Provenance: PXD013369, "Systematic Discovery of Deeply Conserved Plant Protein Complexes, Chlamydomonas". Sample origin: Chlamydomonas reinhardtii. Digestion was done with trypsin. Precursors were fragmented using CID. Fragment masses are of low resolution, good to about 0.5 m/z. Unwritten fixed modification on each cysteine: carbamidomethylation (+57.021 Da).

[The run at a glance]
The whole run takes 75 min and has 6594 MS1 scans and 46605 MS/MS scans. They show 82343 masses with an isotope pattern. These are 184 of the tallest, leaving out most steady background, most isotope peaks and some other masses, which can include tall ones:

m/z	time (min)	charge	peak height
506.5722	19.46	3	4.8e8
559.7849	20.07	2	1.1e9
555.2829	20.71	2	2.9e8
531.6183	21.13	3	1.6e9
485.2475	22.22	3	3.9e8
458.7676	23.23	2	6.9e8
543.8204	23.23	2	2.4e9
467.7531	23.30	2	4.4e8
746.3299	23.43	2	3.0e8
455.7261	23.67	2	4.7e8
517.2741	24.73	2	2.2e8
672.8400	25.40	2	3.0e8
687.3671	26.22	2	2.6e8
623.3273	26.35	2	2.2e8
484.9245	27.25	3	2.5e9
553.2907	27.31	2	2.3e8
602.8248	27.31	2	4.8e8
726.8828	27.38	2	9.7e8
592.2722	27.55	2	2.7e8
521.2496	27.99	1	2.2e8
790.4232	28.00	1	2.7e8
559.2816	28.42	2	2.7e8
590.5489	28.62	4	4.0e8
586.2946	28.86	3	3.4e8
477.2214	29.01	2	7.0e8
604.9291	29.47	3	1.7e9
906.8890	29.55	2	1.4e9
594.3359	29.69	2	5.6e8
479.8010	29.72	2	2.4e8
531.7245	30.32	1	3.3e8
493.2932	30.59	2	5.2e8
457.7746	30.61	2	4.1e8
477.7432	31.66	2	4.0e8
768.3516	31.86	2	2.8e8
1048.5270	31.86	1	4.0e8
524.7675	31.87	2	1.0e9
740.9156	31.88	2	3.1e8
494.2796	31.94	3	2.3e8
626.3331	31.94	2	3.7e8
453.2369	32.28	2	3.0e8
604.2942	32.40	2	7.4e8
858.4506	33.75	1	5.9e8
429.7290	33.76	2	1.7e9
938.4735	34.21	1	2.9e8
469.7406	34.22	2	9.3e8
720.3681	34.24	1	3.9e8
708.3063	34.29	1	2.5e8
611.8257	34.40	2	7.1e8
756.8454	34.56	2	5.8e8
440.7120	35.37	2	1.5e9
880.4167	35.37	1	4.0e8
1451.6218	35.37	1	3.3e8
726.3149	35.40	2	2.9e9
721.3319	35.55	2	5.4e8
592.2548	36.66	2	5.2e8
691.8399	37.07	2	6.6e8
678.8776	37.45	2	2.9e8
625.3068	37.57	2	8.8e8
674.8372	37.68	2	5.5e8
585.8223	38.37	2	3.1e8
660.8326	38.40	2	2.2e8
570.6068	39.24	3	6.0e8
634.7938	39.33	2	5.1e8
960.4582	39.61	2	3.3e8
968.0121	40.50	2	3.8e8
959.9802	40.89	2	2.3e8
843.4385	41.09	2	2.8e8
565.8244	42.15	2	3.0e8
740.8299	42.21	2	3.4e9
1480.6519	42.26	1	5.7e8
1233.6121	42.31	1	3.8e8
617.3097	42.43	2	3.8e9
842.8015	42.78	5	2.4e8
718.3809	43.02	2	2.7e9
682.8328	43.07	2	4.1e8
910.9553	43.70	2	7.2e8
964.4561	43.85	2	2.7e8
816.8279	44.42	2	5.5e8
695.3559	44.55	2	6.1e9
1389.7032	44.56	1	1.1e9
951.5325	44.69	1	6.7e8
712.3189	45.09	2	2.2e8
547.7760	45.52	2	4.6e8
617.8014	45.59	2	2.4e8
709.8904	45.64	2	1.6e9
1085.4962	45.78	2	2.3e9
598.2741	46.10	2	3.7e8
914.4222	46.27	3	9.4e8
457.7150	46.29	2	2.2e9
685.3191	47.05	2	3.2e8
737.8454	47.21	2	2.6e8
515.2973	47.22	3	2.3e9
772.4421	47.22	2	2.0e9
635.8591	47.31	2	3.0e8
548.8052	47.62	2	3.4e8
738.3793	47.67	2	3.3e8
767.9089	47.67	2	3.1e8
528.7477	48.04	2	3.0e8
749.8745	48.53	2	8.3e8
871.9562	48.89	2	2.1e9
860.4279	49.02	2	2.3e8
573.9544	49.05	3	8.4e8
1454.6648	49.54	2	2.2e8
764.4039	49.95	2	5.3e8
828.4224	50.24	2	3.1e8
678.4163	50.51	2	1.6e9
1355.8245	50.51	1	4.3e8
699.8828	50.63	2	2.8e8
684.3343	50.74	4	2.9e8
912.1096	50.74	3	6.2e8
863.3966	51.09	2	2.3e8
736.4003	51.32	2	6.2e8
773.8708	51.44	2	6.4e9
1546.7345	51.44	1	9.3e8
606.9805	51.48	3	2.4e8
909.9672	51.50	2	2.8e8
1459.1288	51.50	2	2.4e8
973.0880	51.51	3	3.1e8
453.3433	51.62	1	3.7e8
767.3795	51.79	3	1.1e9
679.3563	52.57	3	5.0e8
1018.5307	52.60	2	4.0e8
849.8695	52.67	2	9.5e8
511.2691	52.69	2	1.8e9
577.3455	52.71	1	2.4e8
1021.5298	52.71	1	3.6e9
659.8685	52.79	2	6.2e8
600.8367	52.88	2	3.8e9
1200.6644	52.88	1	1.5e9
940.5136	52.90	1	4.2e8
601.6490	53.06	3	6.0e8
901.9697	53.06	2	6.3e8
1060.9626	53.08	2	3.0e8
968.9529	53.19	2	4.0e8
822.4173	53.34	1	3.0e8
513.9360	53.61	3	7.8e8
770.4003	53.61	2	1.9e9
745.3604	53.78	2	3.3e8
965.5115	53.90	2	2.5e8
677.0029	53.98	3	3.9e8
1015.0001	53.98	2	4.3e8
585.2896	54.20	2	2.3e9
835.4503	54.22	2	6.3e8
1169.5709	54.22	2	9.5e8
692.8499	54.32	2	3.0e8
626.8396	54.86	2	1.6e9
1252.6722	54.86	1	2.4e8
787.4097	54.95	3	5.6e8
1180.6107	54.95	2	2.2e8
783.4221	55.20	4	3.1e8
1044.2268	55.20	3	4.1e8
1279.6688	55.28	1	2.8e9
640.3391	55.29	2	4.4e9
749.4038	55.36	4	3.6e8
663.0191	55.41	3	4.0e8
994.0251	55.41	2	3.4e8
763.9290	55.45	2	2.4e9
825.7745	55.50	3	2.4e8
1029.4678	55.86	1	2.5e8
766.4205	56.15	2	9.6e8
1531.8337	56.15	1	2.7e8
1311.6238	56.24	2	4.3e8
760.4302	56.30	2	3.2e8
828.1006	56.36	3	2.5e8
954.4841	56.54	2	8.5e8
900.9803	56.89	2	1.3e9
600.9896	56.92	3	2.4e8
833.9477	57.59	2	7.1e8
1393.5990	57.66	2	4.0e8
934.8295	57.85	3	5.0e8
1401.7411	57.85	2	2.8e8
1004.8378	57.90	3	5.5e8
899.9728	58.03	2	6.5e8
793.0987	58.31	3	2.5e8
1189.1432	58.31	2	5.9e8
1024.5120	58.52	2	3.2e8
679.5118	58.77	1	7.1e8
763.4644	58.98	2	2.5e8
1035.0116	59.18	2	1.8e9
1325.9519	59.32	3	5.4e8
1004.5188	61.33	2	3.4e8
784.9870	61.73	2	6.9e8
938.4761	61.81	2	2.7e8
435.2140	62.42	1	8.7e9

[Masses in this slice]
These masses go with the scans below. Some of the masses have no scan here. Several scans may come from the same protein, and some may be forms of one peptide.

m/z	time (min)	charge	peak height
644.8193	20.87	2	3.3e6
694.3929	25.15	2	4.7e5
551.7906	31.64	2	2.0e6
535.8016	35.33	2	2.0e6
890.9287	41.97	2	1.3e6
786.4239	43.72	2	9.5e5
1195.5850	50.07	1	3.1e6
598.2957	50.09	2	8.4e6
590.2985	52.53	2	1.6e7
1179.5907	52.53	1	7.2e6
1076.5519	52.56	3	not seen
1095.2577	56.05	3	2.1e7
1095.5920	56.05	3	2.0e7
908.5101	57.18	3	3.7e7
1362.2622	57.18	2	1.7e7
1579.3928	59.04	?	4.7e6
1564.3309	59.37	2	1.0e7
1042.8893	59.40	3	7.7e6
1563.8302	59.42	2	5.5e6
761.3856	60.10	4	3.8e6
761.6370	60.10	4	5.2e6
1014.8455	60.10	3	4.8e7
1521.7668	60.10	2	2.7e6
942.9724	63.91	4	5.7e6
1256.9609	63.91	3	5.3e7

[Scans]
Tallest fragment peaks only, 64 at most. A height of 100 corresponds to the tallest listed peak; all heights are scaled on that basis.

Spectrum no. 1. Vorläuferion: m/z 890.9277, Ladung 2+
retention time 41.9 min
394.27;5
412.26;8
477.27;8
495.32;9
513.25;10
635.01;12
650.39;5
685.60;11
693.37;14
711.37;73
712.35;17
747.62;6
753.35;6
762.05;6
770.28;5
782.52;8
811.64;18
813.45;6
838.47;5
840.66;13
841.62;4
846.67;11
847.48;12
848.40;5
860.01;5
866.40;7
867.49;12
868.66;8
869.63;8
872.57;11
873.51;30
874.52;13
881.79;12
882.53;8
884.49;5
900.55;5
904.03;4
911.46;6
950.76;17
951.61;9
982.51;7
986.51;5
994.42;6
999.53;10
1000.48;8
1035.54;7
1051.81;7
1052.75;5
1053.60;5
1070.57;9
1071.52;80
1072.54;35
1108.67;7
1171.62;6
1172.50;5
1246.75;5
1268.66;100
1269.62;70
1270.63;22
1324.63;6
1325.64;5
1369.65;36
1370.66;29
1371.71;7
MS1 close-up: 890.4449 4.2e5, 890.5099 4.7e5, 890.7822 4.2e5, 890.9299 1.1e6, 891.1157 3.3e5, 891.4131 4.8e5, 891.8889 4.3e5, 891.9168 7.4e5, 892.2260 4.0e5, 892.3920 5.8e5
Proposed sequence: TPGGVTPGDDAYYAAVAR
Match probability: 90%
Fragment ions: y6 (650.39); y7 +Y (813.45); y8 +A (884.49); y9 +D (999.53); y11 +GD (1171.62); y12 +P (1268.66); y12++ (635.01); y13 +T (1369.65); y13++ (685.60); y17++ (840.66); b5 (412.26); b6 +T (513.25); b9 +PGD (782.52); y8-H2O (866.40); y8-NH3 (867.49); y9-NH3 (982.51); b5-H2O (394.27); b6-H2O (495.32); precursor-H2O++ (881.79); y8-NH3 M+1 (868.66); y9 M+1 (1000.48); y11 M+1 (1172.50); y12 M+1 (1269.62); y13 M+1 (1370.66)

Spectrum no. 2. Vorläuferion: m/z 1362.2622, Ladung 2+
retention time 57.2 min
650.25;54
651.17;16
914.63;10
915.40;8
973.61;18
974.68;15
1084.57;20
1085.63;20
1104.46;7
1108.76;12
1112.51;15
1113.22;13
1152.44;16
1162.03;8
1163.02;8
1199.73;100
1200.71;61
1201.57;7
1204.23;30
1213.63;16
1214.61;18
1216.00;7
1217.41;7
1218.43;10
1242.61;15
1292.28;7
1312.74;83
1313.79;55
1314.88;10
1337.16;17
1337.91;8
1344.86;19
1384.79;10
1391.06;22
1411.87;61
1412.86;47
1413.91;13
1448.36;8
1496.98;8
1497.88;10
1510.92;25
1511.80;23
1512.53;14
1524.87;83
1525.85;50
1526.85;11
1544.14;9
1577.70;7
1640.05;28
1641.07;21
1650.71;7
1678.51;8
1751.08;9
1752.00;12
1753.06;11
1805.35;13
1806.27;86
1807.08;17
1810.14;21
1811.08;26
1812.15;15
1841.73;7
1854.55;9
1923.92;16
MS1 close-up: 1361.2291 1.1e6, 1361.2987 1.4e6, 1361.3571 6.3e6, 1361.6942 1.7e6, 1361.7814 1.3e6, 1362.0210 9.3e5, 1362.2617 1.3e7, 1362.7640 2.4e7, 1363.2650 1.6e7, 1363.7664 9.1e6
Proposed sequence: YGSLHGSVLGLEVVLPEPLLPPPPSR
Match probability: 90%
Fragment ions: y6 (650.25); y9 +PLL (973.61); y11 +PE (1199.73); y13 +VL (1411.87); y14 +V (1510.92); y15 +E (1640.05); y16 +L (1753.06); y17 +G (1810.14); y22++ (1152.44); b9 (914.63); b11 +GL (1084.57); b12 +E (1213.63); b15 +VVL (1524.87); b17 +PE (1751.08); y10-NH3 (1085.63); b13 or y12 (1312.74); y6 M+1 (651.17); y9 M+1 (974.68); y11 M+1 (1200.71); y13 M+1 (1412.86); y14 M+1 (1511.80); b15 M+1 (1525.85); y15 M+1 (1641.07); b17 M+1 (1752.00); y17 M+1 (1811.08)

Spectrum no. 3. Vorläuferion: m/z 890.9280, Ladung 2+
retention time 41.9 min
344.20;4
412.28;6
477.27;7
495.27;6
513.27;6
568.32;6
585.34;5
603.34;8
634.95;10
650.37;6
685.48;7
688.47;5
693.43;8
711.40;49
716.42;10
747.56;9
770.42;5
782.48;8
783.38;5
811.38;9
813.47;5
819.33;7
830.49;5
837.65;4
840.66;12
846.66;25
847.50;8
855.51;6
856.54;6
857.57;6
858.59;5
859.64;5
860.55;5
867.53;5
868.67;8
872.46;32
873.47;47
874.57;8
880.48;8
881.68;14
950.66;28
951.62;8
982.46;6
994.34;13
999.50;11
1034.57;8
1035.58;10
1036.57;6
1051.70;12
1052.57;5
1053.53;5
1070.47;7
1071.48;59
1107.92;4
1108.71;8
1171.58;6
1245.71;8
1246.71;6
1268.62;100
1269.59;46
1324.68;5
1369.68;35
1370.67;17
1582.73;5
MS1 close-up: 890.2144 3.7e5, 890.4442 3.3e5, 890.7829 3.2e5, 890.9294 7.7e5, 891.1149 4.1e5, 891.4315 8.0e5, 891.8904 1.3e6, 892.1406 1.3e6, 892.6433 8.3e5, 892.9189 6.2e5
The same precursor as scan 1 and at about the same time. The peaks in common include scan 1's y7, y9, y11, y12, y12++, y13, y13++ and y17++.
Proposed sequence: TPGGVTPGDDAYYAAVAR
Match probability: 90%
Fragment ions: y6 (650.37); y7 +Y (813.47); y9 +DA (999.50); y11 +GD (1171.58); y12 +P (1268.62); y12++ (634.95); y13 +T (1369.68); y13++ (685.48); y16 +GGV (1582.73); y17++ +P (840.66); b5 (412.28); b6 +T (513.27); b9 +PGD (782.48); y8-NH3 (867.53); y9-NH3 (982.46); b6-H2O (495.27); precursor-H2O++ (881.68); y12 M+1 (1269.59); y13 M+1 (1370.67)

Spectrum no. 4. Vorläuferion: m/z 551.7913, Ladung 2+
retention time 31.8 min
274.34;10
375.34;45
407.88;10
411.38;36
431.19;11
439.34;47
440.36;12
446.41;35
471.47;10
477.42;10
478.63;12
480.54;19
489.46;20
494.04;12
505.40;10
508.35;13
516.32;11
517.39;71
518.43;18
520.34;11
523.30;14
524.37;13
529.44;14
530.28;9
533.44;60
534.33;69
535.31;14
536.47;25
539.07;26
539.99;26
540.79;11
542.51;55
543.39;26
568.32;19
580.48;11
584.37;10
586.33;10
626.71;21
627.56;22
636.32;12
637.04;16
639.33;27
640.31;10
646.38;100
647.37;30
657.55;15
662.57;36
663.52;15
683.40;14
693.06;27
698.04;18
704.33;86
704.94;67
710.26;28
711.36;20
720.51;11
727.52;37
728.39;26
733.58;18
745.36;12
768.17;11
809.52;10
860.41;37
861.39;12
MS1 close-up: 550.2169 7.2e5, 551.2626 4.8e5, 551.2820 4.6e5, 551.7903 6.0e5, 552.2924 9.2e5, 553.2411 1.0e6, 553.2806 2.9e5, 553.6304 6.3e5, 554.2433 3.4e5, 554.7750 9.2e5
Proposed sequence: EIDVEAATVR
Match probability: 99%
Fragment ions: y2 +VR (274.34); y3 +T (375.34); y4 +A (446.41); y5 +A (517.39); y6 +E (646.38); y8 +DV (860.41); b5 (586.33); b4-H2O (439.34); b5-H2O (568.32); b6-H2O (639.33); precursor-H2O++ (542.51); b4-H2O M+1 (440.36); y5 M+1 (518.43); b6-H2O M+1 (640.31); y6 M+1 (647.37); y8 M+1 (861.39)

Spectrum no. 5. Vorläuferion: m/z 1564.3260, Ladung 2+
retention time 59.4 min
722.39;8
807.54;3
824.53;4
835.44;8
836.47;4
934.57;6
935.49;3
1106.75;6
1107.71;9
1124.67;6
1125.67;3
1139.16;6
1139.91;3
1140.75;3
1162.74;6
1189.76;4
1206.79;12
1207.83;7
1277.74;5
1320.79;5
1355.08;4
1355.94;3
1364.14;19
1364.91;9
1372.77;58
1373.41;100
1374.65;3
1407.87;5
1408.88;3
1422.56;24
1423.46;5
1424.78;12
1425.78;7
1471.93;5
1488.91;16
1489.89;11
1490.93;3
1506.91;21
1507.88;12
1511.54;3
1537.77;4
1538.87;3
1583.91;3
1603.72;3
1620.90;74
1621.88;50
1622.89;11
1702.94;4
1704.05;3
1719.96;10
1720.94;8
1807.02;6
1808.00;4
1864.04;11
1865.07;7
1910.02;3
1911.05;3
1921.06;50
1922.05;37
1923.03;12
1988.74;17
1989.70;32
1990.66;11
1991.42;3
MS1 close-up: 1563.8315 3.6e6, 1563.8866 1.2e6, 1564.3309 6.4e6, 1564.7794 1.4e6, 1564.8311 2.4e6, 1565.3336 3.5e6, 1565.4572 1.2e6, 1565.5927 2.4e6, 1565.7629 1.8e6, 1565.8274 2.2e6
Proposed sequence: LAVVPQGGNTGLVGGSVPVFDEVVLSTAAMNK picked at isotope +1
Match probability: 99%
Fragment ions: y7 (722.39); y8 +L (835.44); y9 +V (934.57); y11 +EV (1162.74); y12 +D (1277.74); y13 +F (1424.78); y15 +PV (1620.90); y16 +V (1719.96); y17 +S (1807.02); y18 +G (1864.04); y19 +G (1921.06); y28++ (1372.77); y29++ +V (1422.56); y30++ +V (1471.93); b12 (1107.71); b13 +V (1206.79); b15 +GG (1320.79); b16 +S (1407.87); b17 +V (1506.91); b13-NH3 (1189.76); b17-H2O (1488.91); y9 M+1 (935.49); b13 M+1 (1207.83); b16 M+1 (1408.88); y13 M+1 (1425.78); b17 M+1 (1507.88); y15 M+1 (1621.88); y16 M+1 (1720.94); y17 M+1 (1808.00); y18 M+1 (1865.07); y19 M+1 (1922.05)

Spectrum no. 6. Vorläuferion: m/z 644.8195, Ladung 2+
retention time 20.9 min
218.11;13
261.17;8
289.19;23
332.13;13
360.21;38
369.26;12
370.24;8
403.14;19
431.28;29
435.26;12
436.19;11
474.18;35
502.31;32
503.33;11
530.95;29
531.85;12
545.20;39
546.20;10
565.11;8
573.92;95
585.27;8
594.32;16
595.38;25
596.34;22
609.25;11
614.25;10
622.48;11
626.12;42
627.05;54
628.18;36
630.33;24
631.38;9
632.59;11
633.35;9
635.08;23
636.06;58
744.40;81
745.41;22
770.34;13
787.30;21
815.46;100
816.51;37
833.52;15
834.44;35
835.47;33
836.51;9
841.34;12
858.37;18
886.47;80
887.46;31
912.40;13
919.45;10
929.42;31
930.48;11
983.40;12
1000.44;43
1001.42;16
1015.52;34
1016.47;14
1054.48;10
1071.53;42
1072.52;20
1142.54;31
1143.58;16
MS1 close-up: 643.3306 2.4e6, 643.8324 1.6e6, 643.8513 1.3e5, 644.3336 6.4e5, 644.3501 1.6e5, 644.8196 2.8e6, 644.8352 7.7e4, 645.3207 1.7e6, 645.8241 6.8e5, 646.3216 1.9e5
Proposed sequence: AAMEAANQAAAAAK
Match probability: 99%
Fragment ions: y2 +AK (218.11); y3 +A (289.19); y4 +A (360.21); y5 +A (431.28); y6 +A (502.31); y7 +Q (630.33); y8 +N (744.40); y9 +A (815.46); y10 +A (886.47); y11 +E (1015.52); y12++ +M (573.92); y13++ +A (609.25); b4 (403.14); b5 +A (474.18); b6 +A (545.20); b8 +NQ (787.30); b9 +A (858.37); b10 +A (929.42); b11 +A (1000.44); b12 +A (1071.53); b13 +A (1142.54); b8-NH3 (770.34); b9-NH3 (841.34); b10-NH3 (912.40); b11-NH3 (983.40); b12-NH3 (1054.48); precursor-H2O++ (636.06); y6 M+1 (503.33); b6 M+1 (546.20); y7 M+1 (631.38); y8 M+1 (745.41); y9 M+1 (816.51); y10 M+1 (887.46); b10 M+1 (930.48); b11 M+1 (1001.42); y11 M+1 (1016.47); b12 M+1 (1072.52); b13 M+1 (1143.58)

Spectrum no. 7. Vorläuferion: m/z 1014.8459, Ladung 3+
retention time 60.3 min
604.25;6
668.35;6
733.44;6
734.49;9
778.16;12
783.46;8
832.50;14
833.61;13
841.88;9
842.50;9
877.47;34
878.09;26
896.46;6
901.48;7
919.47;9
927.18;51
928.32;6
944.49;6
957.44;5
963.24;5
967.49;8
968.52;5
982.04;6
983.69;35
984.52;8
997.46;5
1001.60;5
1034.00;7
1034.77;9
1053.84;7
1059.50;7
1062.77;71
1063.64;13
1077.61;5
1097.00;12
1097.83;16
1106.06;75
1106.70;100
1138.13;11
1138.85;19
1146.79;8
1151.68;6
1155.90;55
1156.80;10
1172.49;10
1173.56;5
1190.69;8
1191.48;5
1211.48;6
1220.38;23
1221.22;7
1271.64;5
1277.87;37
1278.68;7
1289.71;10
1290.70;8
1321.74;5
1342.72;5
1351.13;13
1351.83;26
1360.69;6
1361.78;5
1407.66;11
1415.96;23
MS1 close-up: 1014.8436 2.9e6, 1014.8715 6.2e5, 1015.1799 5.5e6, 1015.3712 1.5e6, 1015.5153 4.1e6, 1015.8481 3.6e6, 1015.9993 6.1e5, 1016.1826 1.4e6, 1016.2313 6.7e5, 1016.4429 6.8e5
Proposed sequence: VLEFDEVSGTLVAQSGCVLAALDEHVGAR
Match probability: 99%
Fragment ions: y6 (668.35); y7 +D (783.46); y8 +L (896.46); y9 +A (967.49); y11 +LA (1151.68); y14++ +GCV (734.49); y15++ +S (778.16); y16++ +Q (841.88); y17++ +A (877.47); y18++ +V (927.18); y19++ +L (983.69); y20++ +T (1034.00); y21++ +G (1062.77); y22++ +S (1106.06); y23++ +V (1155.90); y24++ +E (1220.38); y25++ +D (1277.87); y26++ +F (1351.13); y27++ +E (1415.96); b5 (604.25); b6 +E (733.44); b7 +V (832.50); b8 +S (919.47); b10 +GT (1077.61); b11 +L (1190.69); b12 +V (1289.71); b13 +A (1360.69); y23-H2O++ (1146.79); b10-H2O (1059.50); b11-H2O (1172.49); b12-H2O (1271.64); y9 M+1 (968.52); b11-H2O M+1 (1173.56); b12 M+1 (1290.70); b13 M+1 (1361.78)

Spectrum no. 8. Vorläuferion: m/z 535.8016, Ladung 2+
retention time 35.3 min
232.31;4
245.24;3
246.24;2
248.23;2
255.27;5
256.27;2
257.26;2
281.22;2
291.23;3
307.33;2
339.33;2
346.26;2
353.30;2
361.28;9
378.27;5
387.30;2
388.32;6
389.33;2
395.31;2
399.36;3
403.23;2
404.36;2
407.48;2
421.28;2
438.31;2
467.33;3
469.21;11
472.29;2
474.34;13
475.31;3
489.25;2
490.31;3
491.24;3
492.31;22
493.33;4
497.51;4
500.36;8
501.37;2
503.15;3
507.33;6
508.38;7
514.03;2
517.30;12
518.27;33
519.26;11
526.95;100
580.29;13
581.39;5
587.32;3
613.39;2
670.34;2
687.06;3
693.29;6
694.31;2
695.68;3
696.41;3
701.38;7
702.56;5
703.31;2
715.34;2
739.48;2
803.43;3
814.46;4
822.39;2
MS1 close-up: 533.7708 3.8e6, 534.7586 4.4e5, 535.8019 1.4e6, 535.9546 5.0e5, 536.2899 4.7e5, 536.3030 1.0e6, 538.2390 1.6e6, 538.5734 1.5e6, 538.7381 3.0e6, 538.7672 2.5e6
Proposed sequence: QQINLLEGR
Match probability: 99%
Fragment ions: y2 +GR (232.31); y3 +E (361.28); y4 +L (474.34); y5 +L (587.32); y6 +N (701.38); y7 +I (814.46); b3-NH3 (353.30); b4-NH3 (467.33); b5-NH3 (580.29); b7-NH3 (822.39); precursor-H2O++ (526.95); y4 M+1 (475.31); b5-NH3 M+1 (581.39)

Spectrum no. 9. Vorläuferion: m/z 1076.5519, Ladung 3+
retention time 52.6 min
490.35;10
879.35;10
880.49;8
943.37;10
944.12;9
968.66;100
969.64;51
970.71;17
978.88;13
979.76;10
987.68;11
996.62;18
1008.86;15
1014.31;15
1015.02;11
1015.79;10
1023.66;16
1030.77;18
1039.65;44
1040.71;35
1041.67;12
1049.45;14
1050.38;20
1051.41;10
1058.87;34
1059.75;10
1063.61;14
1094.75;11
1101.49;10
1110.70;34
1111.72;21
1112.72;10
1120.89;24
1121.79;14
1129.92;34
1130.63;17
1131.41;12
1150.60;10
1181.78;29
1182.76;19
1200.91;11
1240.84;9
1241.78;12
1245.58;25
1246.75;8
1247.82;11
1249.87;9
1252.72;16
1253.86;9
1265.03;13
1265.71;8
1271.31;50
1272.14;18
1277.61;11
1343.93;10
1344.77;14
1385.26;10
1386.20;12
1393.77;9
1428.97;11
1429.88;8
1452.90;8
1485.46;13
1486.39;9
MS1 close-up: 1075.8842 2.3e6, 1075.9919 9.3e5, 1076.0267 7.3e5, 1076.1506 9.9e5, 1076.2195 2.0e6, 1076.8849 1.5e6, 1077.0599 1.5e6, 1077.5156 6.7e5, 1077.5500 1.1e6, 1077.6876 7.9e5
Proposed sequence: QQLAEQQAQAAAAHAQQ[+0.9840]EAAAAAPAVLEAAAAR picked at isotope +1
Match probability: 45%
Other candidates: QQLAEQQAQAAAAHAQ[+0.9840]QEAAAAAPAVLEAAAAR picked at isotope +1 (35%); QQLAEQQAQAAAAHAQQEAAAAAPAVLEAAAAR picked at isotope +2 (5%)
The 1 Da shift has two readings: isotope or deamidation.
Fragment ions under the best match: y10 (968.66); y11 +A (1039.65); y12 +A (1110.70); y13 +A (1181.78); y14 +A (1252.72); y16 +EA (1452.90); y22++ (1030.77); y29++ (1393.77); b20++ (1023.66); b21++ +A (1058.87); b22++ +A (1094.75); b23++ +A (1129.92); b11-NH3 (1150.60); y10 M+1 (969.64); y11 M+1 (1040.71); y12 M+1 (1111.72); y13 M+1 (1182.76); y14 M+1 (1253.86)

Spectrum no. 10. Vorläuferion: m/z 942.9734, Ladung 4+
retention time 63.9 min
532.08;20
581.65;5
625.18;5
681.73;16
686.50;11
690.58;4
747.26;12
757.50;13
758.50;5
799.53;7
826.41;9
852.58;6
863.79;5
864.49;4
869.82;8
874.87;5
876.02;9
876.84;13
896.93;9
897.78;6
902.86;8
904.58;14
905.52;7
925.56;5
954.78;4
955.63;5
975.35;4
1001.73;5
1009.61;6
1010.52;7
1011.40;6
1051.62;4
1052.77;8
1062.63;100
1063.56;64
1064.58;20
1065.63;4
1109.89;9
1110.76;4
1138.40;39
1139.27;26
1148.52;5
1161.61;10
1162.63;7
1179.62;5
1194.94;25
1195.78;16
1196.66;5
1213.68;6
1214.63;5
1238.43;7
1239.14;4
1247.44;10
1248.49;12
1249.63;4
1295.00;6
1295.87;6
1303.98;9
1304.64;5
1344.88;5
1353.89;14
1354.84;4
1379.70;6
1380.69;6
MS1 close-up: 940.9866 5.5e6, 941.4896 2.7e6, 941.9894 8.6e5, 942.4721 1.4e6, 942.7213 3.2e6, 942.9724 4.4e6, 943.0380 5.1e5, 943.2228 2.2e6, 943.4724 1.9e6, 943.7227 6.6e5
Proposed sequence: LSEQDLAFFQSILGNSGVITDADALVPFN[+0.9840]QDWQK picked at isotope +1
Match probability: 35%
Other candidates: LSEQDLAFFQSILGNSGVITDADALVPFNQDWQK picked at isotope +2 (35%); LSEQDLAFFQSILGNSGVITDADALVPFNQDWQ[+0.9840]K picked at isotope +1 (10%); LSEQDLAFFQSILGNSGVITDADALVPFNQ[+0.9840]DWQK picked at isotope +1 (10%)
The 1 Da shift has two readings: isotope or deamidation.
Fragment ions under the best match: y18++ (1009.61); y21++ +GNS (1138.40); b6 (686.50); b7 +A (757.50); b9 +FF (1051.62); b10 +Q (1179.62); b12 +SI (1379.70); b13++ +L (747.26); b16++ +GNS (876.02); b24++ (1247.44); b25++ +L (1303.98); b10-H2O (1161.61); b8 or b17++ (904.58); b21-H2O++ or y20++ (1109.89); b7 M+1 (758.50); b12 M+1 (1380.69)

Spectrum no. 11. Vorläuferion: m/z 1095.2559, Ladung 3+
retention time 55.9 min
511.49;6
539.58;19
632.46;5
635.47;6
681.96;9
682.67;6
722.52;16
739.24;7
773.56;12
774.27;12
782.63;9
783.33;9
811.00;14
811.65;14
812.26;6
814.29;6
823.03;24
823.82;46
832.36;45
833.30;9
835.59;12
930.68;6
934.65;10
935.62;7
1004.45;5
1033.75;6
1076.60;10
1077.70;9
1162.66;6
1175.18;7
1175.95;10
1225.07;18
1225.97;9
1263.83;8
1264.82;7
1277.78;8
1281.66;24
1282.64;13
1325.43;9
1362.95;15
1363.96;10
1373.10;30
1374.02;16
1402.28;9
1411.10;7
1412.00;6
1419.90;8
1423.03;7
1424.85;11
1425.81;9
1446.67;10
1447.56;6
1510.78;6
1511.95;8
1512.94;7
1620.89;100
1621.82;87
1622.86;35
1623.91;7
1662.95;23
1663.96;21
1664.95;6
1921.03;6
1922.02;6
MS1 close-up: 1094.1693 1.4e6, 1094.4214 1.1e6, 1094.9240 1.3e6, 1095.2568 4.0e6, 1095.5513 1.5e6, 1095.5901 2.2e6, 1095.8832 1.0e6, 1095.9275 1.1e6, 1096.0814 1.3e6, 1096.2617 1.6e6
Proposed sequence: RLAVVPQGGNTGLVGGSVPVFDEVVLSTAAMNK picked at isotope +1
Match probability: 65%
Other candidates: RLAVVPQGGN[+0.9840]TGLVGGSVPVFDEVVLSTAAMNK (25%); RLAVVPQ[+0.9840]GGNTGLVGGSVPVFDEVVLSTAAMNK (5%)
The 1 Da shift has two readings: isotope or deamidation.
Fragment ions under the best match: y6 (635.47); y7 +S (722.52); y8 +L (835.59); y9 +V (934.65); y10 +V (1033.75); y11 +E (1162.66); y12 +D (1277.78); y13 +F (1424.85); y15 +PV (1620.89); y15++ (811.00); y19 (1921.03); y28++ (1373.10); b5 (539.58); b13 (1263.83); b13++ (632.46); b14 +V (1362.95); b14++ (681.96); b15 +G (1419.90); b16++ +G (739.24); b17++ +S (782.63); b18 +V (1662.95); b18++ (832.36); b24++ (1175.18); b25++ +V (1225.07); b26++ +L (1281.66); b29++ +STA (1411.10); b30++ +A (1446.67); b31++ +M (1511.95); b17-H2O++ (773.56); b18-H2O++ (823.03); a5 (511.49); y9 M+1 (935.62); b13 M+1 (1264.82); b14 M+1 (1363.96); y13 M+1 (1425.81); y15 M+1 (1621.82); b18 M+1 (1663.96); y19 M+1 (1922.02)

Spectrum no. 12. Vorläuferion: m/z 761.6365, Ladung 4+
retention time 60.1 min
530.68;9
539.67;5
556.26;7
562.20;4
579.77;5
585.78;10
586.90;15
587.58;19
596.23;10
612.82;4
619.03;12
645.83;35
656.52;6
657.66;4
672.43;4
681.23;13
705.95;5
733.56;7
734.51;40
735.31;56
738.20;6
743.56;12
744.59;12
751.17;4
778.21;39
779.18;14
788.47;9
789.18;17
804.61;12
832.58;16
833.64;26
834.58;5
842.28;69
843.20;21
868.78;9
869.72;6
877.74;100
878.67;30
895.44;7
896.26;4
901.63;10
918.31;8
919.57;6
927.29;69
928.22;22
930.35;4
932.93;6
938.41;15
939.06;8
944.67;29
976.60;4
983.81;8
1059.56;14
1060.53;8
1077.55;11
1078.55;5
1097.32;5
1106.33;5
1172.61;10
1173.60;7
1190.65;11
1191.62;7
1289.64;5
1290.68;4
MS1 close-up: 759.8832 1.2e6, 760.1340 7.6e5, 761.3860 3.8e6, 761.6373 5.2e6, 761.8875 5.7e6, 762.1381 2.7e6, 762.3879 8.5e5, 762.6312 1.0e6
Proposed sequence: VLEFDEVSGTLVAQSGCVLAALDEHVGAR picked at isotope +1
Match probability: 90%
Fragment ions: y13++ (705.95); y14++ +G (734.51); y15++ +S (778.21); y16++ +Q (842.28); y17++ +A (877.74); y18++ +V (927.29); y19++ +L (983.81); y22++ +SGT (1106.33); b7 (832.58); b8 +S (919.57); b9 +G (976.60); b10 +T (1077.55); b11 +L (1190.65); b12 +V (1289.64); b15++ +AQS (788.47); b10-H2O (1059.56); b11-H2O (1172.61); b10-H2O M+1 (1060.53); b10 M+1 (1078.55); b11-H2O M+1 (1173.60); b11 M+1 (1191.62); b12 M+1 (1290.68)

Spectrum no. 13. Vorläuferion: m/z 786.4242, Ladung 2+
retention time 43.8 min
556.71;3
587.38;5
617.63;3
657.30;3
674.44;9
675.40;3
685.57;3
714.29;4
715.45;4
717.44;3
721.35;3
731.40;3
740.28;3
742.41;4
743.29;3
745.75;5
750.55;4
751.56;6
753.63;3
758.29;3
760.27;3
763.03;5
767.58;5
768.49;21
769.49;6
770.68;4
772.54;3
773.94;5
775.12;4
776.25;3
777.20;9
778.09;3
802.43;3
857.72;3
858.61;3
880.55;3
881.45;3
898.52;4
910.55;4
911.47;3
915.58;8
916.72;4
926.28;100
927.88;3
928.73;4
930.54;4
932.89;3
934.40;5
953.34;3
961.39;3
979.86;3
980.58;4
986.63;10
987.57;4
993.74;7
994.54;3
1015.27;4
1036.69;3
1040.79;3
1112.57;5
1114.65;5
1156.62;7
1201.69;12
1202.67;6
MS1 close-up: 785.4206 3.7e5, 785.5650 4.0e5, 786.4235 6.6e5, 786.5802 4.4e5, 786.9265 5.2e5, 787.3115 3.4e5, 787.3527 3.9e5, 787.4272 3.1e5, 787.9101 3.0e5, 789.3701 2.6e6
Proposed sequence: SPSVSQAQLSGELLR
Match probability: 99%
Fragment ions: y5 (587.38); y6 +S (674.44); y8 +QL (915.58); y9 +A (986.63); y10 +Q (1114.65); y11 +S (1201.69); b8-NH3 (768.49); b9-H2O (880.55); precursor-H2O++ (777.20); y6 M+1 (675.40); y8 M+1 (916.72); y9 M+1 (987.57); y11 M+1 (1202.67)

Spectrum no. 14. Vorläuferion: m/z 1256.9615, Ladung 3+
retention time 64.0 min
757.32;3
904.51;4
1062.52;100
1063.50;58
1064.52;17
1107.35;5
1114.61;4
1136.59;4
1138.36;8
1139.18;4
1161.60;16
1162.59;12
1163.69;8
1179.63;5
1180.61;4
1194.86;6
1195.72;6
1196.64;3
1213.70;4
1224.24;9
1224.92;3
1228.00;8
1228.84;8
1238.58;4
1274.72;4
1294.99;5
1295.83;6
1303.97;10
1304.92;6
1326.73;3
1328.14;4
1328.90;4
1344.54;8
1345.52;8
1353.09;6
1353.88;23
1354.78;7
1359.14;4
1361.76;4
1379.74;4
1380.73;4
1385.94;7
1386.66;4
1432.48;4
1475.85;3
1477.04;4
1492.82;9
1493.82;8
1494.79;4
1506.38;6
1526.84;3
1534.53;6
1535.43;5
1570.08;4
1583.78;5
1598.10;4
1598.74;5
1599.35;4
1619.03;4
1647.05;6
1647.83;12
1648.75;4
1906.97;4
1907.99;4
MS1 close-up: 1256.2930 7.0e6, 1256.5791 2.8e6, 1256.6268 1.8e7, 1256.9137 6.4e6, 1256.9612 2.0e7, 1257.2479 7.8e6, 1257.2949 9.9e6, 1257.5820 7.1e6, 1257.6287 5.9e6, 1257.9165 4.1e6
Proposed sequence: LSEQDLAFFQSILGNSGVITDADALVPFNQDWQK picked at isotope +2
Match probability: 40%
Other candidates: LSEQDLAFFQSILGN[+0.9840]SGVITDADALVPFNQDWQK picked at isotope +1 (40%)
The 1 Da shift has two readings: isotope or deamidation.
Fragment ions under the best match: y8 (1062.52); y9 +V (1161.60); y10 +L (1274.72); y21++ (1138.36); y22++ +L (1194.86); y26++ (1432.48); y29++ +LAF (1598.10); b7 (757.32); b10 +FFQ (1179.63); b12 +SI (1379.74); b13 +L (1492.82); b18 (1906.97); b25++ (1303.97); b12-H2O (1361.76); b26-H2O++ (1344.54); y8 M+1 (1063.50); b10 M+1 (1180.61); b12 M+1 (1380.73); b13 M+1 (1493.82); b18 M+1 (1907.99)

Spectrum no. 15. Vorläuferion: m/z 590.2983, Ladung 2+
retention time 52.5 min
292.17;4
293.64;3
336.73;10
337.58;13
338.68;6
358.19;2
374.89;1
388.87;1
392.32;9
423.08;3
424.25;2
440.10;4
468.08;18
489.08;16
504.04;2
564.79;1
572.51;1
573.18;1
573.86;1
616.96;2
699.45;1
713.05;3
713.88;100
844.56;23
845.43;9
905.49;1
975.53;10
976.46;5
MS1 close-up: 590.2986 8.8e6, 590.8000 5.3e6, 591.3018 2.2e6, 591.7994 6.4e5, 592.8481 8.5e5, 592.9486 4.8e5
Proposed sequence: GFMMPLDLGAK
Match probability: 90%
Fragment ions: y7 (713.88); y8 +M (844.56); y8++ (423.08); y9 +M (975.53); b8 (905.49); y8 M+1 (845.43); y9 M+1 (976.46)

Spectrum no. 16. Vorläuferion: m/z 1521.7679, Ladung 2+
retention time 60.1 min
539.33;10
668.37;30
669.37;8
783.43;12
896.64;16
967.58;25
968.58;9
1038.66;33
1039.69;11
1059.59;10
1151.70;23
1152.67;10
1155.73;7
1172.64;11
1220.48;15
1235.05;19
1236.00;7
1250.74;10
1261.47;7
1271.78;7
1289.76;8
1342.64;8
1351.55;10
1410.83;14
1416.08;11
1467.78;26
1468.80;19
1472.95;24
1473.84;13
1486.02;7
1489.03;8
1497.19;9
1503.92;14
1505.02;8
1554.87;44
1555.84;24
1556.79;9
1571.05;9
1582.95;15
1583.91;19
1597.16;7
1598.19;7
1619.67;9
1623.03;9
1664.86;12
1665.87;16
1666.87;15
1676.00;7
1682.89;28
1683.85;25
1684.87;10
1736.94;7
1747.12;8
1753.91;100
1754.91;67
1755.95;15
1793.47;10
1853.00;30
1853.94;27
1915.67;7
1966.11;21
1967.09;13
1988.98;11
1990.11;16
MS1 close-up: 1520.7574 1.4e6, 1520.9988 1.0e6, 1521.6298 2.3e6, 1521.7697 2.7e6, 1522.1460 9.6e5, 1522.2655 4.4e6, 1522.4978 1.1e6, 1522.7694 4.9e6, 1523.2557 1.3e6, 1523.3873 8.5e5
The same neutral mass as scan 7, at another charge and at about the same time. Recurring here: scan 7's b12, y6, y7, y8, y9, y11, y23++ and y24++.
Proposed sequence: VLEFDEVSGTLVAQSGCVLAALDEHVGAR
Match probability: 99%
Fragment ions: y5 (539.33); y6 +E (668.37); y7 +D (783.43); y8 +L (896.64); y9 +A (967.58); y10 +A (1038.66); y11 +L (1151.70); y12 +V (1250.74); y13 +C (1410.83); y14 +G (1467.78); y15 +S (1554.87); y16 +Q (1682.89); y17 +A (1753.91); y18 +V (1853.00); y19 +L (1966.11); y23++ (1155.73); y24++ +E (1220.48); b12 (1289.76); y16-H2O (1664.86); y16-NH3 (1665.87); y17-NH3 (1736.94); b10-H2O (1059.59); b11-H2O (1172.64); b12-H2O (1271.78); y6 M+1 (669.37); y9 M+1 (968.58); y10 M+1 (1039.69); y11 M+1 (1152.67); y14 M+1 (1468.80); y15 M+1 (1555.84); y16-NH3 M+1 (1666.87); y16 M+1 (1683.85); y17 M+1 (1754.91); y18 M+1 (1853.94); y19 M+1 (1967.09)

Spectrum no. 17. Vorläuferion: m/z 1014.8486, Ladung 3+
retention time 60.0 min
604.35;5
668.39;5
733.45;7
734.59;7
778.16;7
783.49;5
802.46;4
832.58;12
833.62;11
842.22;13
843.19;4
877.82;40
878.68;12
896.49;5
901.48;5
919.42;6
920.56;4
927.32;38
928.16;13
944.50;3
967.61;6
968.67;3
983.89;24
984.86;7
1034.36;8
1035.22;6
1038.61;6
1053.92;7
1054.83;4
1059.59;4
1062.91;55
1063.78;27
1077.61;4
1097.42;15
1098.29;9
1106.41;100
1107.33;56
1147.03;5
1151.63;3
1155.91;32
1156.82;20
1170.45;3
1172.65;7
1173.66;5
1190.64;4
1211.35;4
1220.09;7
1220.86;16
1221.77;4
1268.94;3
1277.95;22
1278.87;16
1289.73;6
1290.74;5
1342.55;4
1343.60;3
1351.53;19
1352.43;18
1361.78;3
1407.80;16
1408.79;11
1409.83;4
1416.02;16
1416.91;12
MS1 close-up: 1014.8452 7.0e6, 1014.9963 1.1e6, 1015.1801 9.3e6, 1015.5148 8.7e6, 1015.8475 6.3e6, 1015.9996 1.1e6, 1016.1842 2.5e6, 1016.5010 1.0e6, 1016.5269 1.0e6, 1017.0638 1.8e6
The same neutral mass as scan 16, in a different charge state and at about the same time. The peaks in common include that scan's b12, y6, y7, y8, y9, y11, y23++ and y24++.
Proposed sequence: VLEFDEVSGTLVAQSGCVLAALDEHVGAR
Match probability: 99%
Fragment ions: y6 (668.39); y7 +D (783.49); y8 +L (896.49); y9 +A (967.61); y11 +LA (1151.63); y15++ (778.16); y16++ +Q (842.22); y17++ +A (877.82); y18++ +V (927.32); y19++ +L (983.89); y20++ +T (1034.36); y21++ +G (1062.91); y22++ +S (1106.41); y23++ +V (1155.91); y24++ +E (1220.09); y25++ +D (1277.95); y26++ +F (1351.53); y27++ +E (1416.02); b5 (604.35); b6 +E (733.45); b7 +V (832.58); b8 +S (919.42); b10 +GT (1077.61); b11 +L (1190.64); b12 +V (1289.73); b10-H2O (1059.59); b11-H2O (1172.65); b8 M+1 (920.56); y9 M+1 (968.67); b11-H2O M+1 (1173.66); b12 M+1 (1290.74)

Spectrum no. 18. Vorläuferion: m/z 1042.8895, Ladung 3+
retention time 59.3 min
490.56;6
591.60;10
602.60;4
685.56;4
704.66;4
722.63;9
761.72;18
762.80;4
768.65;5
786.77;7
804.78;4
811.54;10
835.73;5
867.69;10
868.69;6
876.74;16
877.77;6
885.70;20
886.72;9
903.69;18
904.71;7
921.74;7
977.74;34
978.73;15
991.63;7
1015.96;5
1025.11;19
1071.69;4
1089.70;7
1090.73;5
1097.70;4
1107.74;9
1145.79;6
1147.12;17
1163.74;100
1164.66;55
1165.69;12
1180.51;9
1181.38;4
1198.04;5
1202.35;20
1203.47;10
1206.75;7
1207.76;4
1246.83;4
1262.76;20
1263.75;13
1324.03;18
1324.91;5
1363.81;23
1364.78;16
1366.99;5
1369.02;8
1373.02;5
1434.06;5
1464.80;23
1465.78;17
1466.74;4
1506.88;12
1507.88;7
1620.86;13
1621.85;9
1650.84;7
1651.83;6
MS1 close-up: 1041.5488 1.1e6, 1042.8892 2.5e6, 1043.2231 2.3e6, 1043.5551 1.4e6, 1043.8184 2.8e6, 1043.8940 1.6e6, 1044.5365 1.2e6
Proposed sequence: LAVVPQGGNTGLVGGSVPVFDEVVLSTAAMNK
Match probability: 90%
Fragment ions: y15 (1620.86); y28++ (1373.02); b12 (1107.74); b13 +V (1206.75); b17 (1506.88); b30++ (1434.06); y28-H2O++ (1363.81); b12-H2O (1089.70); b8 or y7 (722.63); b28-H2O++ or y27++ (1324.03); b12-H2O M+1 (1090.73); b13 M+1 (1207.76); b17 M+1 (1507.88); y15 M+1 (1621.85)

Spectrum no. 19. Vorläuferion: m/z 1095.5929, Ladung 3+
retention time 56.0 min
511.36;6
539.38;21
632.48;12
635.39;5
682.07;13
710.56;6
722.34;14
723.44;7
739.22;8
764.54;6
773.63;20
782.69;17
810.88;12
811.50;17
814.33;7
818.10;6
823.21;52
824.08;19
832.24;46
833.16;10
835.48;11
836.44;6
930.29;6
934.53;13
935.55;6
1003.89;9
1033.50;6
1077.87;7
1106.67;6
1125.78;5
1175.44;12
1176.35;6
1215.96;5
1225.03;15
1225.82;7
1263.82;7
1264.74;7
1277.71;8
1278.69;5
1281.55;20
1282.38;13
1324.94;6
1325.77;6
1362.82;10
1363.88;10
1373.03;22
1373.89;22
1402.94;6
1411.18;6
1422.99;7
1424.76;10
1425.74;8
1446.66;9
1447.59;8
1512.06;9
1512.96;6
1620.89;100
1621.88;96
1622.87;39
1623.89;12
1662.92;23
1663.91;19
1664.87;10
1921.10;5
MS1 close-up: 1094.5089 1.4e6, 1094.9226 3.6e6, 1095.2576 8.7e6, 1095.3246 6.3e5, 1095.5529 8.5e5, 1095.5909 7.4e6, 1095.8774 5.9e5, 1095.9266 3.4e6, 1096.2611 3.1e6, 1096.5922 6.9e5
Proposed sequence: RLAVVPQGGNTGLVGGSVPVFDEVVLSTAAMNK picked at isotope +2
Match probability: 95%
Other candidates: RLAVVPQGGN[+0.9840]TGLVGGSVPVFDEVVLSTAAMNK picked at isotope +1 (5%)
The 1 Da shift has two readings: isotope or deamidation.
Fragment ions under the best match: y6 (635.39); y7 +S (722.34); y8 +L (835.48); y9 +V (934.53); y10 +V (1033.50); y12 +DE (1277.71); y13 +F (1424.76); y15 +PV (1620.89); y15++ (810.88); y19 (1921.10); y28++ (1373.03); b5 (539.38); b7 +PQ (764.54); b13 (1263.82); b13++ (632.48); b14 +V (1362.82); b14++ (682.07); b15++ +G (710.56); b16++ +G (739.22); b17++ +S (782.69); b18 +V (1662.92); b18++ (832.24); b20++ +PV (930.29); b21++ +F (1003.89); b23++ +DE (1125.78); b24++ +V (1175.44); b25++ +V (1225.03); b26++ +L (1281.55); b27++ +S (1324.94); b30++ +TAA (1446.66); b31++ +M (1512.06); y28-H2O++ (1363.88); b17-H2O++ (773.63); b18-H2O++ (823.21); a5 (511.36); y7 M+1 (723.44); y8 M+1 (836.44); y9 M+1 (935.55); b13 M+1 (1264.74); y12 M+1 (1278.69); y13 M+1 (1425.74); y15 M+1 (1621.88); b18 M+1 (1663.91)

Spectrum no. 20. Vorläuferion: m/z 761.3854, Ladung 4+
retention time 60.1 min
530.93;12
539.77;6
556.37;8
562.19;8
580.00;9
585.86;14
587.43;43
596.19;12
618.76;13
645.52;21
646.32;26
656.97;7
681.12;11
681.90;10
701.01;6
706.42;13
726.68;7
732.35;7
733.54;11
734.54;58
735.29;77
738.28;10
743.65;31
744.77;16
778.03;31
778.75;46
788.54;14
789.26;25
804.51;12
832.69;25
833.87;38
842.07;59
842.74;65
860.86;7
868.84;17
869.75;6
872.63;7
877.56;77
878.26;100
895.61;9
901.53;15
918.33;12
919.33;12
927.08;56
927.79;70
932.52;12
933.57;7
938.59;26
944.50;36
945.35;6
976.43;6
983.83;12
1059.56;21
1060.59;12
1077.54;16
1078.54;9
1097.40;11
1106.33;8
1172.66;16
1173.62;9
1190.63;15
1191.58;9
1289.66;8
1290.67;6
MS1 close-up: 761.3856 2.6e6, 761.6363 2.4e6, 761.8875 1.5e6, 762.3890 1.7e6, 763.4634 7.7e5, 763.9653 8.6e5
Same neutral mass as scan 7, in a different charge state and at about the same time. The peaks in common include scan 7's b12, y14++, y15++, y16++, y17++, y18++, y19++ and y22++.
Proposed sequence: VLEFDEVSGTLVAQSGCVLAALDEHVGAR
Match probability: 90%
Fragment ions: y14++ (734.54); y15++ +S (778.03); y16++ +Q (842.07); y17++ +A (877.56); y18++ +V (927.08); y19++ +L (983.83); y22++ +SGT (1106.33); y27+++ (944.50); b6 (733.54); b9 +VSG (976.43); b10 +T (1077.54); b11 +L (1190.63); b12 +V (1289.66); b15++ +AQS (788.54); b10-H2O (1059.56); b11-H2O (1172.66); b8-H2O or y26+++ (901.53); b10-H2O M+1 (1060.59); b10 M+1 (1078.54); b11-H2O M+1 (1173.62); b11 M+1 (1191.58); b12 M+1 (1290.67)

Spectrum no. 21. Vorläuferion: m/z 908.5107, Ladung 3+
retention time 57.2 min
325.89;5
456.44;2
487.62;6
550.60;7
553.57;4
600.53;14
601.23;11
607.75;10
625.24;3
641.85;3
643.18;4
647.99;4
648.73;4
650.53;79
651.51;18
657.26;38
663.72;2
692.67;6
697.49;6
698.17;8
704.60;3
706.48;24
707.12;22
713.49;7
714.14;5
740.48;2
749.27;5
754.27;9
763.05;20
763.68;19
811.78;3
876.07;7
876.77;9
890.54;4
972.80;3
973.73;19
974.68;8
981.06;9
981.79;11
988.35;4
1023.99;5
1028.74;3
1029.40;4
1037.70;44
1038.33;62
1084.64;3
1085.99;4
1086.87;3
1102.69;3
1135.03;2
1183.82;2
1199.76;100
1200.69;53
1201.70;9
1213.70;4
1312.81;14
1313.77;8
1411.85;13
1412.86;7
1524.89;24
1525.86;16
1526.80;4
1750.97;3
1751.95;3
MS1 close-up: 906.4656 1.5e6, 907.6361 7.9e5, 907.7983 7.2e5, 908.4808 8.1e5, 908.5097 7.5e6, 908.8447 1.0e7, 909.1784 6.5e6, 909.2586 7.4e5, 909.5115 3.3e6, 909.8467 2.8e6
Same neutral mass as scan 2, in a different charge state and at about the same time. Shared peaks include scan 2's b12, b15, b17, y6, y9 and y11.
Proposed sequence: YGSLHGSVLGLEVVLPEPLLPPPPSR
Match probability: 90%
Fragment ions: y4 (456.44); y5 +P (553.57); y6 +P (650.53); y6++ (325.89); y7 +L (763.68); y8 +L (876.77); y9 +P (973.73); y9++ (487.62); y10 +E (1102.69); y11 +P (1199.76); y11++ (600.53); b12 (1213.70); b12++ (607.75); b15 +VVL (1524.89); b15++ (763.05); b17 +PE (1750.97); b17++ (876.07); b19++ +PL (981.06); b20++ +L (1037.70); b22++ +PP (1135.03); b15-H2O++ (754.27); b20-H2O++ (1028.74); b13++ or y12++ (657.26); b14++ or y13++ (706.48); y12 or b13 (1312.81); b14 or y13 (1411.85); y6 M+1 (651.51); y9 M+1 (974.68); y11 M+1 (1200.69); b15 M+1 (1525.86); b17 M+1 (1751.95)

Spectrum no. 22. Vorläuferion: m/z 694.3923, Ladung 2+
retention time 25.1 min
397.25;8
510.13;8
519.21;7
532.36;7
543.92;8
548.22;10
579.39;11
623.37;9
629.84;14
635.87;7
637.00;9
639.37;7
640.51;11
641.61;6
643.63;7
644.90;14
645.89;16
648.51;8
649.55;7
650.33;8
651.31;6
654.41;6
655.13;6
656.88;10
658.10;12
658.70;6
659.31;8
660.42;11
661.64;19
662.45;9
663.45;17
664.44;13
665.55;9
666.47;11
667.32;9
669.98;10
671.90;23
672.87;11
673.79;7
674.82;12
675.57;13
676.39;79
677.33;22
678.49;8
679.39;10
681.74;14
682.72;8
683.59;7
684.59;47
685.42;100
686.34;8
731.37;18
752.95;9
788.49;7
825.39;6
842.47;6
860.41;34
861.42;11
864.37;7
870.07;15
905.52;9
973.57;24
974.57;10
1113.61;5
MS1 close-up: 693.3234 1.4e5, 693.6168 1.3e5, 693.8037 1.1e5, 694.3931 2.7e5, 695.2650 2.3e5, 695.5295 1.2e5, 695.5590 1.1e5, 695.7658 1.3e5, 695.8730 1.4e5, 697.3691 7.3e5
Proposed sequence: ETALLEAQASVKK
Match probability: 99%
Fragment ions: y5 (532.36); y6 +Q (660.42); y7 +A (731.37); y8 +E (860.41); y9 +L (973.57); y10++ +L (543.92); y11++ +A (579.39); y12++ +T (629.84); b11 (1113.61); y8-H2O (842.47); b4-H2O (397.25); b5-H2O (510.13); b6-H2O (639.37); precursor-H2O++ (685.42); y8 M+1 (861.42); y9 M+1 (974.57)

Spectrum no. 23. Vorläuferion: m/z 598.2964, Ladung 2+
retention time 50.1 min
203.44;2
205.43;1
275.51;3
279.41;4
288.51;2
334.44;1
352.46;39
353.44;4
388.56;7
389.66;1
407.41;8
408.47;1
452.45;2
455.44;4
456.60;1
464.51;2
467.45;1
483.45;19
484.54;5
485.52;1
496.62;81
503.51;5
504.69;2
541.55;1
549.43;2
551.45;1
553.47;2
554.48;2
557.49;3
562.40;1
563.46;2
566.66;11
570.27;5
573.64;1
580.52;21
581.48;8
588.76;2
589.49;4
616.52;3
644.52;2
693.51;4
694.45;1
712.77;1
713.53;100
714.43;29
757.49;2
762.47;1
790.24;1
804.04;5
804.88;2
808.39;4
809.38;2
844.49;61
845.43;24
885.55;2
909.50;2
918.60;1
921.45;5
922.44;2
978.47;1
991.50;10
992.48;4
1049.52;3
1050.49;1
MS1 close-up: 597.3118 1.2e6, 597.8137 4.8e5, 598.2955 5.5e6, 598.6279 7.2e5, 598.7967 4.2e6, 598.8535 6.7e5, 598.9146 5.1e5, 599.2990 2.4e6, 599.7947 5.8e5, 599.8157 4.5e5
Against scan 15, this peptide measures about 16.00 Da heavier. Recurring here: scan 15's y7 and y8. Moved by the same mass: scan 15's b8 to 921.45, y9 to 991.50.
Proposed sequence: GFM[+15.9949]MPLDLGAK
Match probability: 99%
Fragment ions: y3 +GAK (275.51); y4 +L (388.56); y5 +D (503.51); y6 +L (616.52); y7 +P (713.53); y8 +M (844.49); y9 +M[+15.9949] (991.50); y9++ (496.62); b3 +GFM[+15.9949] (352.46); b4 +M (483.45); b5 +P (580.52); b6 +L (693.51); b7 +D (808.39); b8 +L (921.45); b10 +GA (1049.52); a4 (455.44); precursor-H2O++ (589.49); b3 M+1 (353.44); y4 M+1 (389.66); b4 M+1 (484.54); y5 M+1 (504.69); b5 M+1 (581.48); b6 M+1 (694.45); y7 M+1 (714.43); b7 M+1 (809.38); y8 M+1 (845.43); b8 M+1 (922.44); y9 M+1 (992.48); b10 M+1 (1050.49)

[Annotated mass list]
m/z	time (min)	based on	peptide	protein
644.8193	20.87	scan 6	AAMEAANQAAAAAK	Uncharacterized protein (A0A2K3D9M9)
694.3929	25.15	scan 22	ETALLEAQASVKK	Uncharacterized protein (A0A2K3D9M9)
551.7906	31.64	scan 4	EIDVEAATVR	Uncharacterized protein (A0A2K3D9M9)
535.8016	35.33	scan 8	QQINLLEGR	Uncharacterized protein (A0A2K3D9M9)
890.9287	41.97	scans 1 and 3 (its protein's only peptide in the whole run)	TPGGVTPGDDAYYAAVAR	Kinesin-like protein (A0A2K3DCE9) (rests on one peptide)
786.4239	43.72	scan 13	SPSVSQAQLSGELLR	Uncharacterized protein (A0A2K3D9M9)
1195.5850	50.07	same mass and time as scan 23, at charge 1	GFM[+15.9949]MPLDLGAK	FAD-binding PCMH-type domain-containing protein (A0A2K3DH85)
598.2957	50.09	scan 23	GFM[+15.9949]MPLDLGAK	FAD-binding PCMH-type domain-containing protein (A0A2K3DH85)
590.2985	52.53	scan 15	GFMMPLDLGAK	FAD-binding PCMH-type domain-containing protein (A0A2K3DH85)
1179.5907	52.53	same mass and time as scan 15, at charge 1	GFMMPLDLGAK	FAD-binding PCMH-type domain-containing protein (A0A2K3DH85)
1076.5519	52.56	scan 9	QQLAEQQAQAAAAHAQQ[+0.9840]EAAAAAPAVLEAAAAR picked at isotope +1 (uncertain)	Uncharacterized protein (A0A2K3D9M9)
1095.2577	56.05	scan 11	RLAVVPQGGNTGLVGGSVPVFDEVVLSTAAMNK picked at isotope +1 (uncertain)	FAD-binding PCMH-type domain-containing protein (A0A2K3DH85)
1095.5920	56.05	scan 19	RLAVVPQGGNTGLVGGSVPVFDEVVLSTAAMNK picked at isotope +2	FAD-binding PCMH-type domain-containing protein (A0A2K3DH85)
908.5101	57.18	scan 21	YGSLHGSVLGLEVVLPEPLLPPPPSR	FAD-binding PCMH-type domain-containing protein (A0A2K3DH85)
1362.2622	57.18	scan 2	YGSLHGSVLGLEVVLPEPLLPPPPSR	FAD-binding PCMH-type domain-containing protein (A0A2K3DH85)
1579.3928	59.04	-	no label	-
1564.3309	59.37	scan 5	LAVVPQGGNTGLVGGSVPVFDEVVLSTAAMNK picked at isotope +1	FAD-binding PCMH-type domain-containing protein (A0A2K3DH85)
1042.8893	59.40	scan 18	LAVVPQGGNTGLVGGSVPVFDEVVLSTAAMNK	FAD-binding PCMH-type domain-containing protein (A0A2K3DH85)
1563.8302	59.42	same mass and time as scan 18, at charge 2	LAVVPQGGNTGLVGGSVPVFDEVVLSTAAMNK	FAD-binding PCMH-type domain-containing protein (A0A2K3DH85)
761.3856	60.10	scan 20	VLEFDEVSGTLVAQSGCVLAALDEHVGAR	FAD-binding PCMH-type domain-containing protein (A0A2K3DH85)
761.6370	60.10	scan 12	VLEFDEVSGTLVAQSGCVLAALDEHVGAR picked at isotope +1	FAD-binding PCMH-type domain-containing protein (A0A2K3DH85)
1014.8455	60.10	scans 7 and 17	VLEFDEVSGTLVAQSGCVLAALDEHVGAR	FAD-binding PCMH-type domain-containing protein (A0A2K3DH85)
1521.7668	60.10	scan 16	VLEFDEVSGTLVAQSGCVLAALDEHVGAR	FAD-binding PCMH-type domain-containing protein (A0A2K3DH85)
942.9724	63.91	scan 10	LSEQDLAFFQSILGNSGVITDADALVPFN[+0.9840]QDWQK picked at isotope +1 (uncertain)	FAD-binding PCMH-type domain-containing protein (A0A2K3DH85)
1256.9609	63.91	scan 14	LSEQDLAFFQSILGNSGVITDADALVPFNQDWQK picked at isotope +2 (uncertain)	FAD-binding PCMH-type domain-containing protein (A0A2K3DH85)

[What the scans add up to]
- Scans 2, 5, 7, 10, 11, 12, 14, 15, 16, 17, 18, 19, 20, 21 and 23: 6 peptides of FAD-binding PCMH-type domain-containing protein (CHLRE_08g370550v5, A0A2K3DH85). These scans cover residues 20-53, 82-154 and 175-200 of its 596 residues.
- Scans 4, 6, 8, 9, 13 and 22: 6 peptides of Uncharacterized protein (CHLRE_10g428050v5, A0A2K3D9M9). These scans cover residues 22-36, 282-290, 340-349, 450-463, 480-492 and 849-881 of its 1144 residues.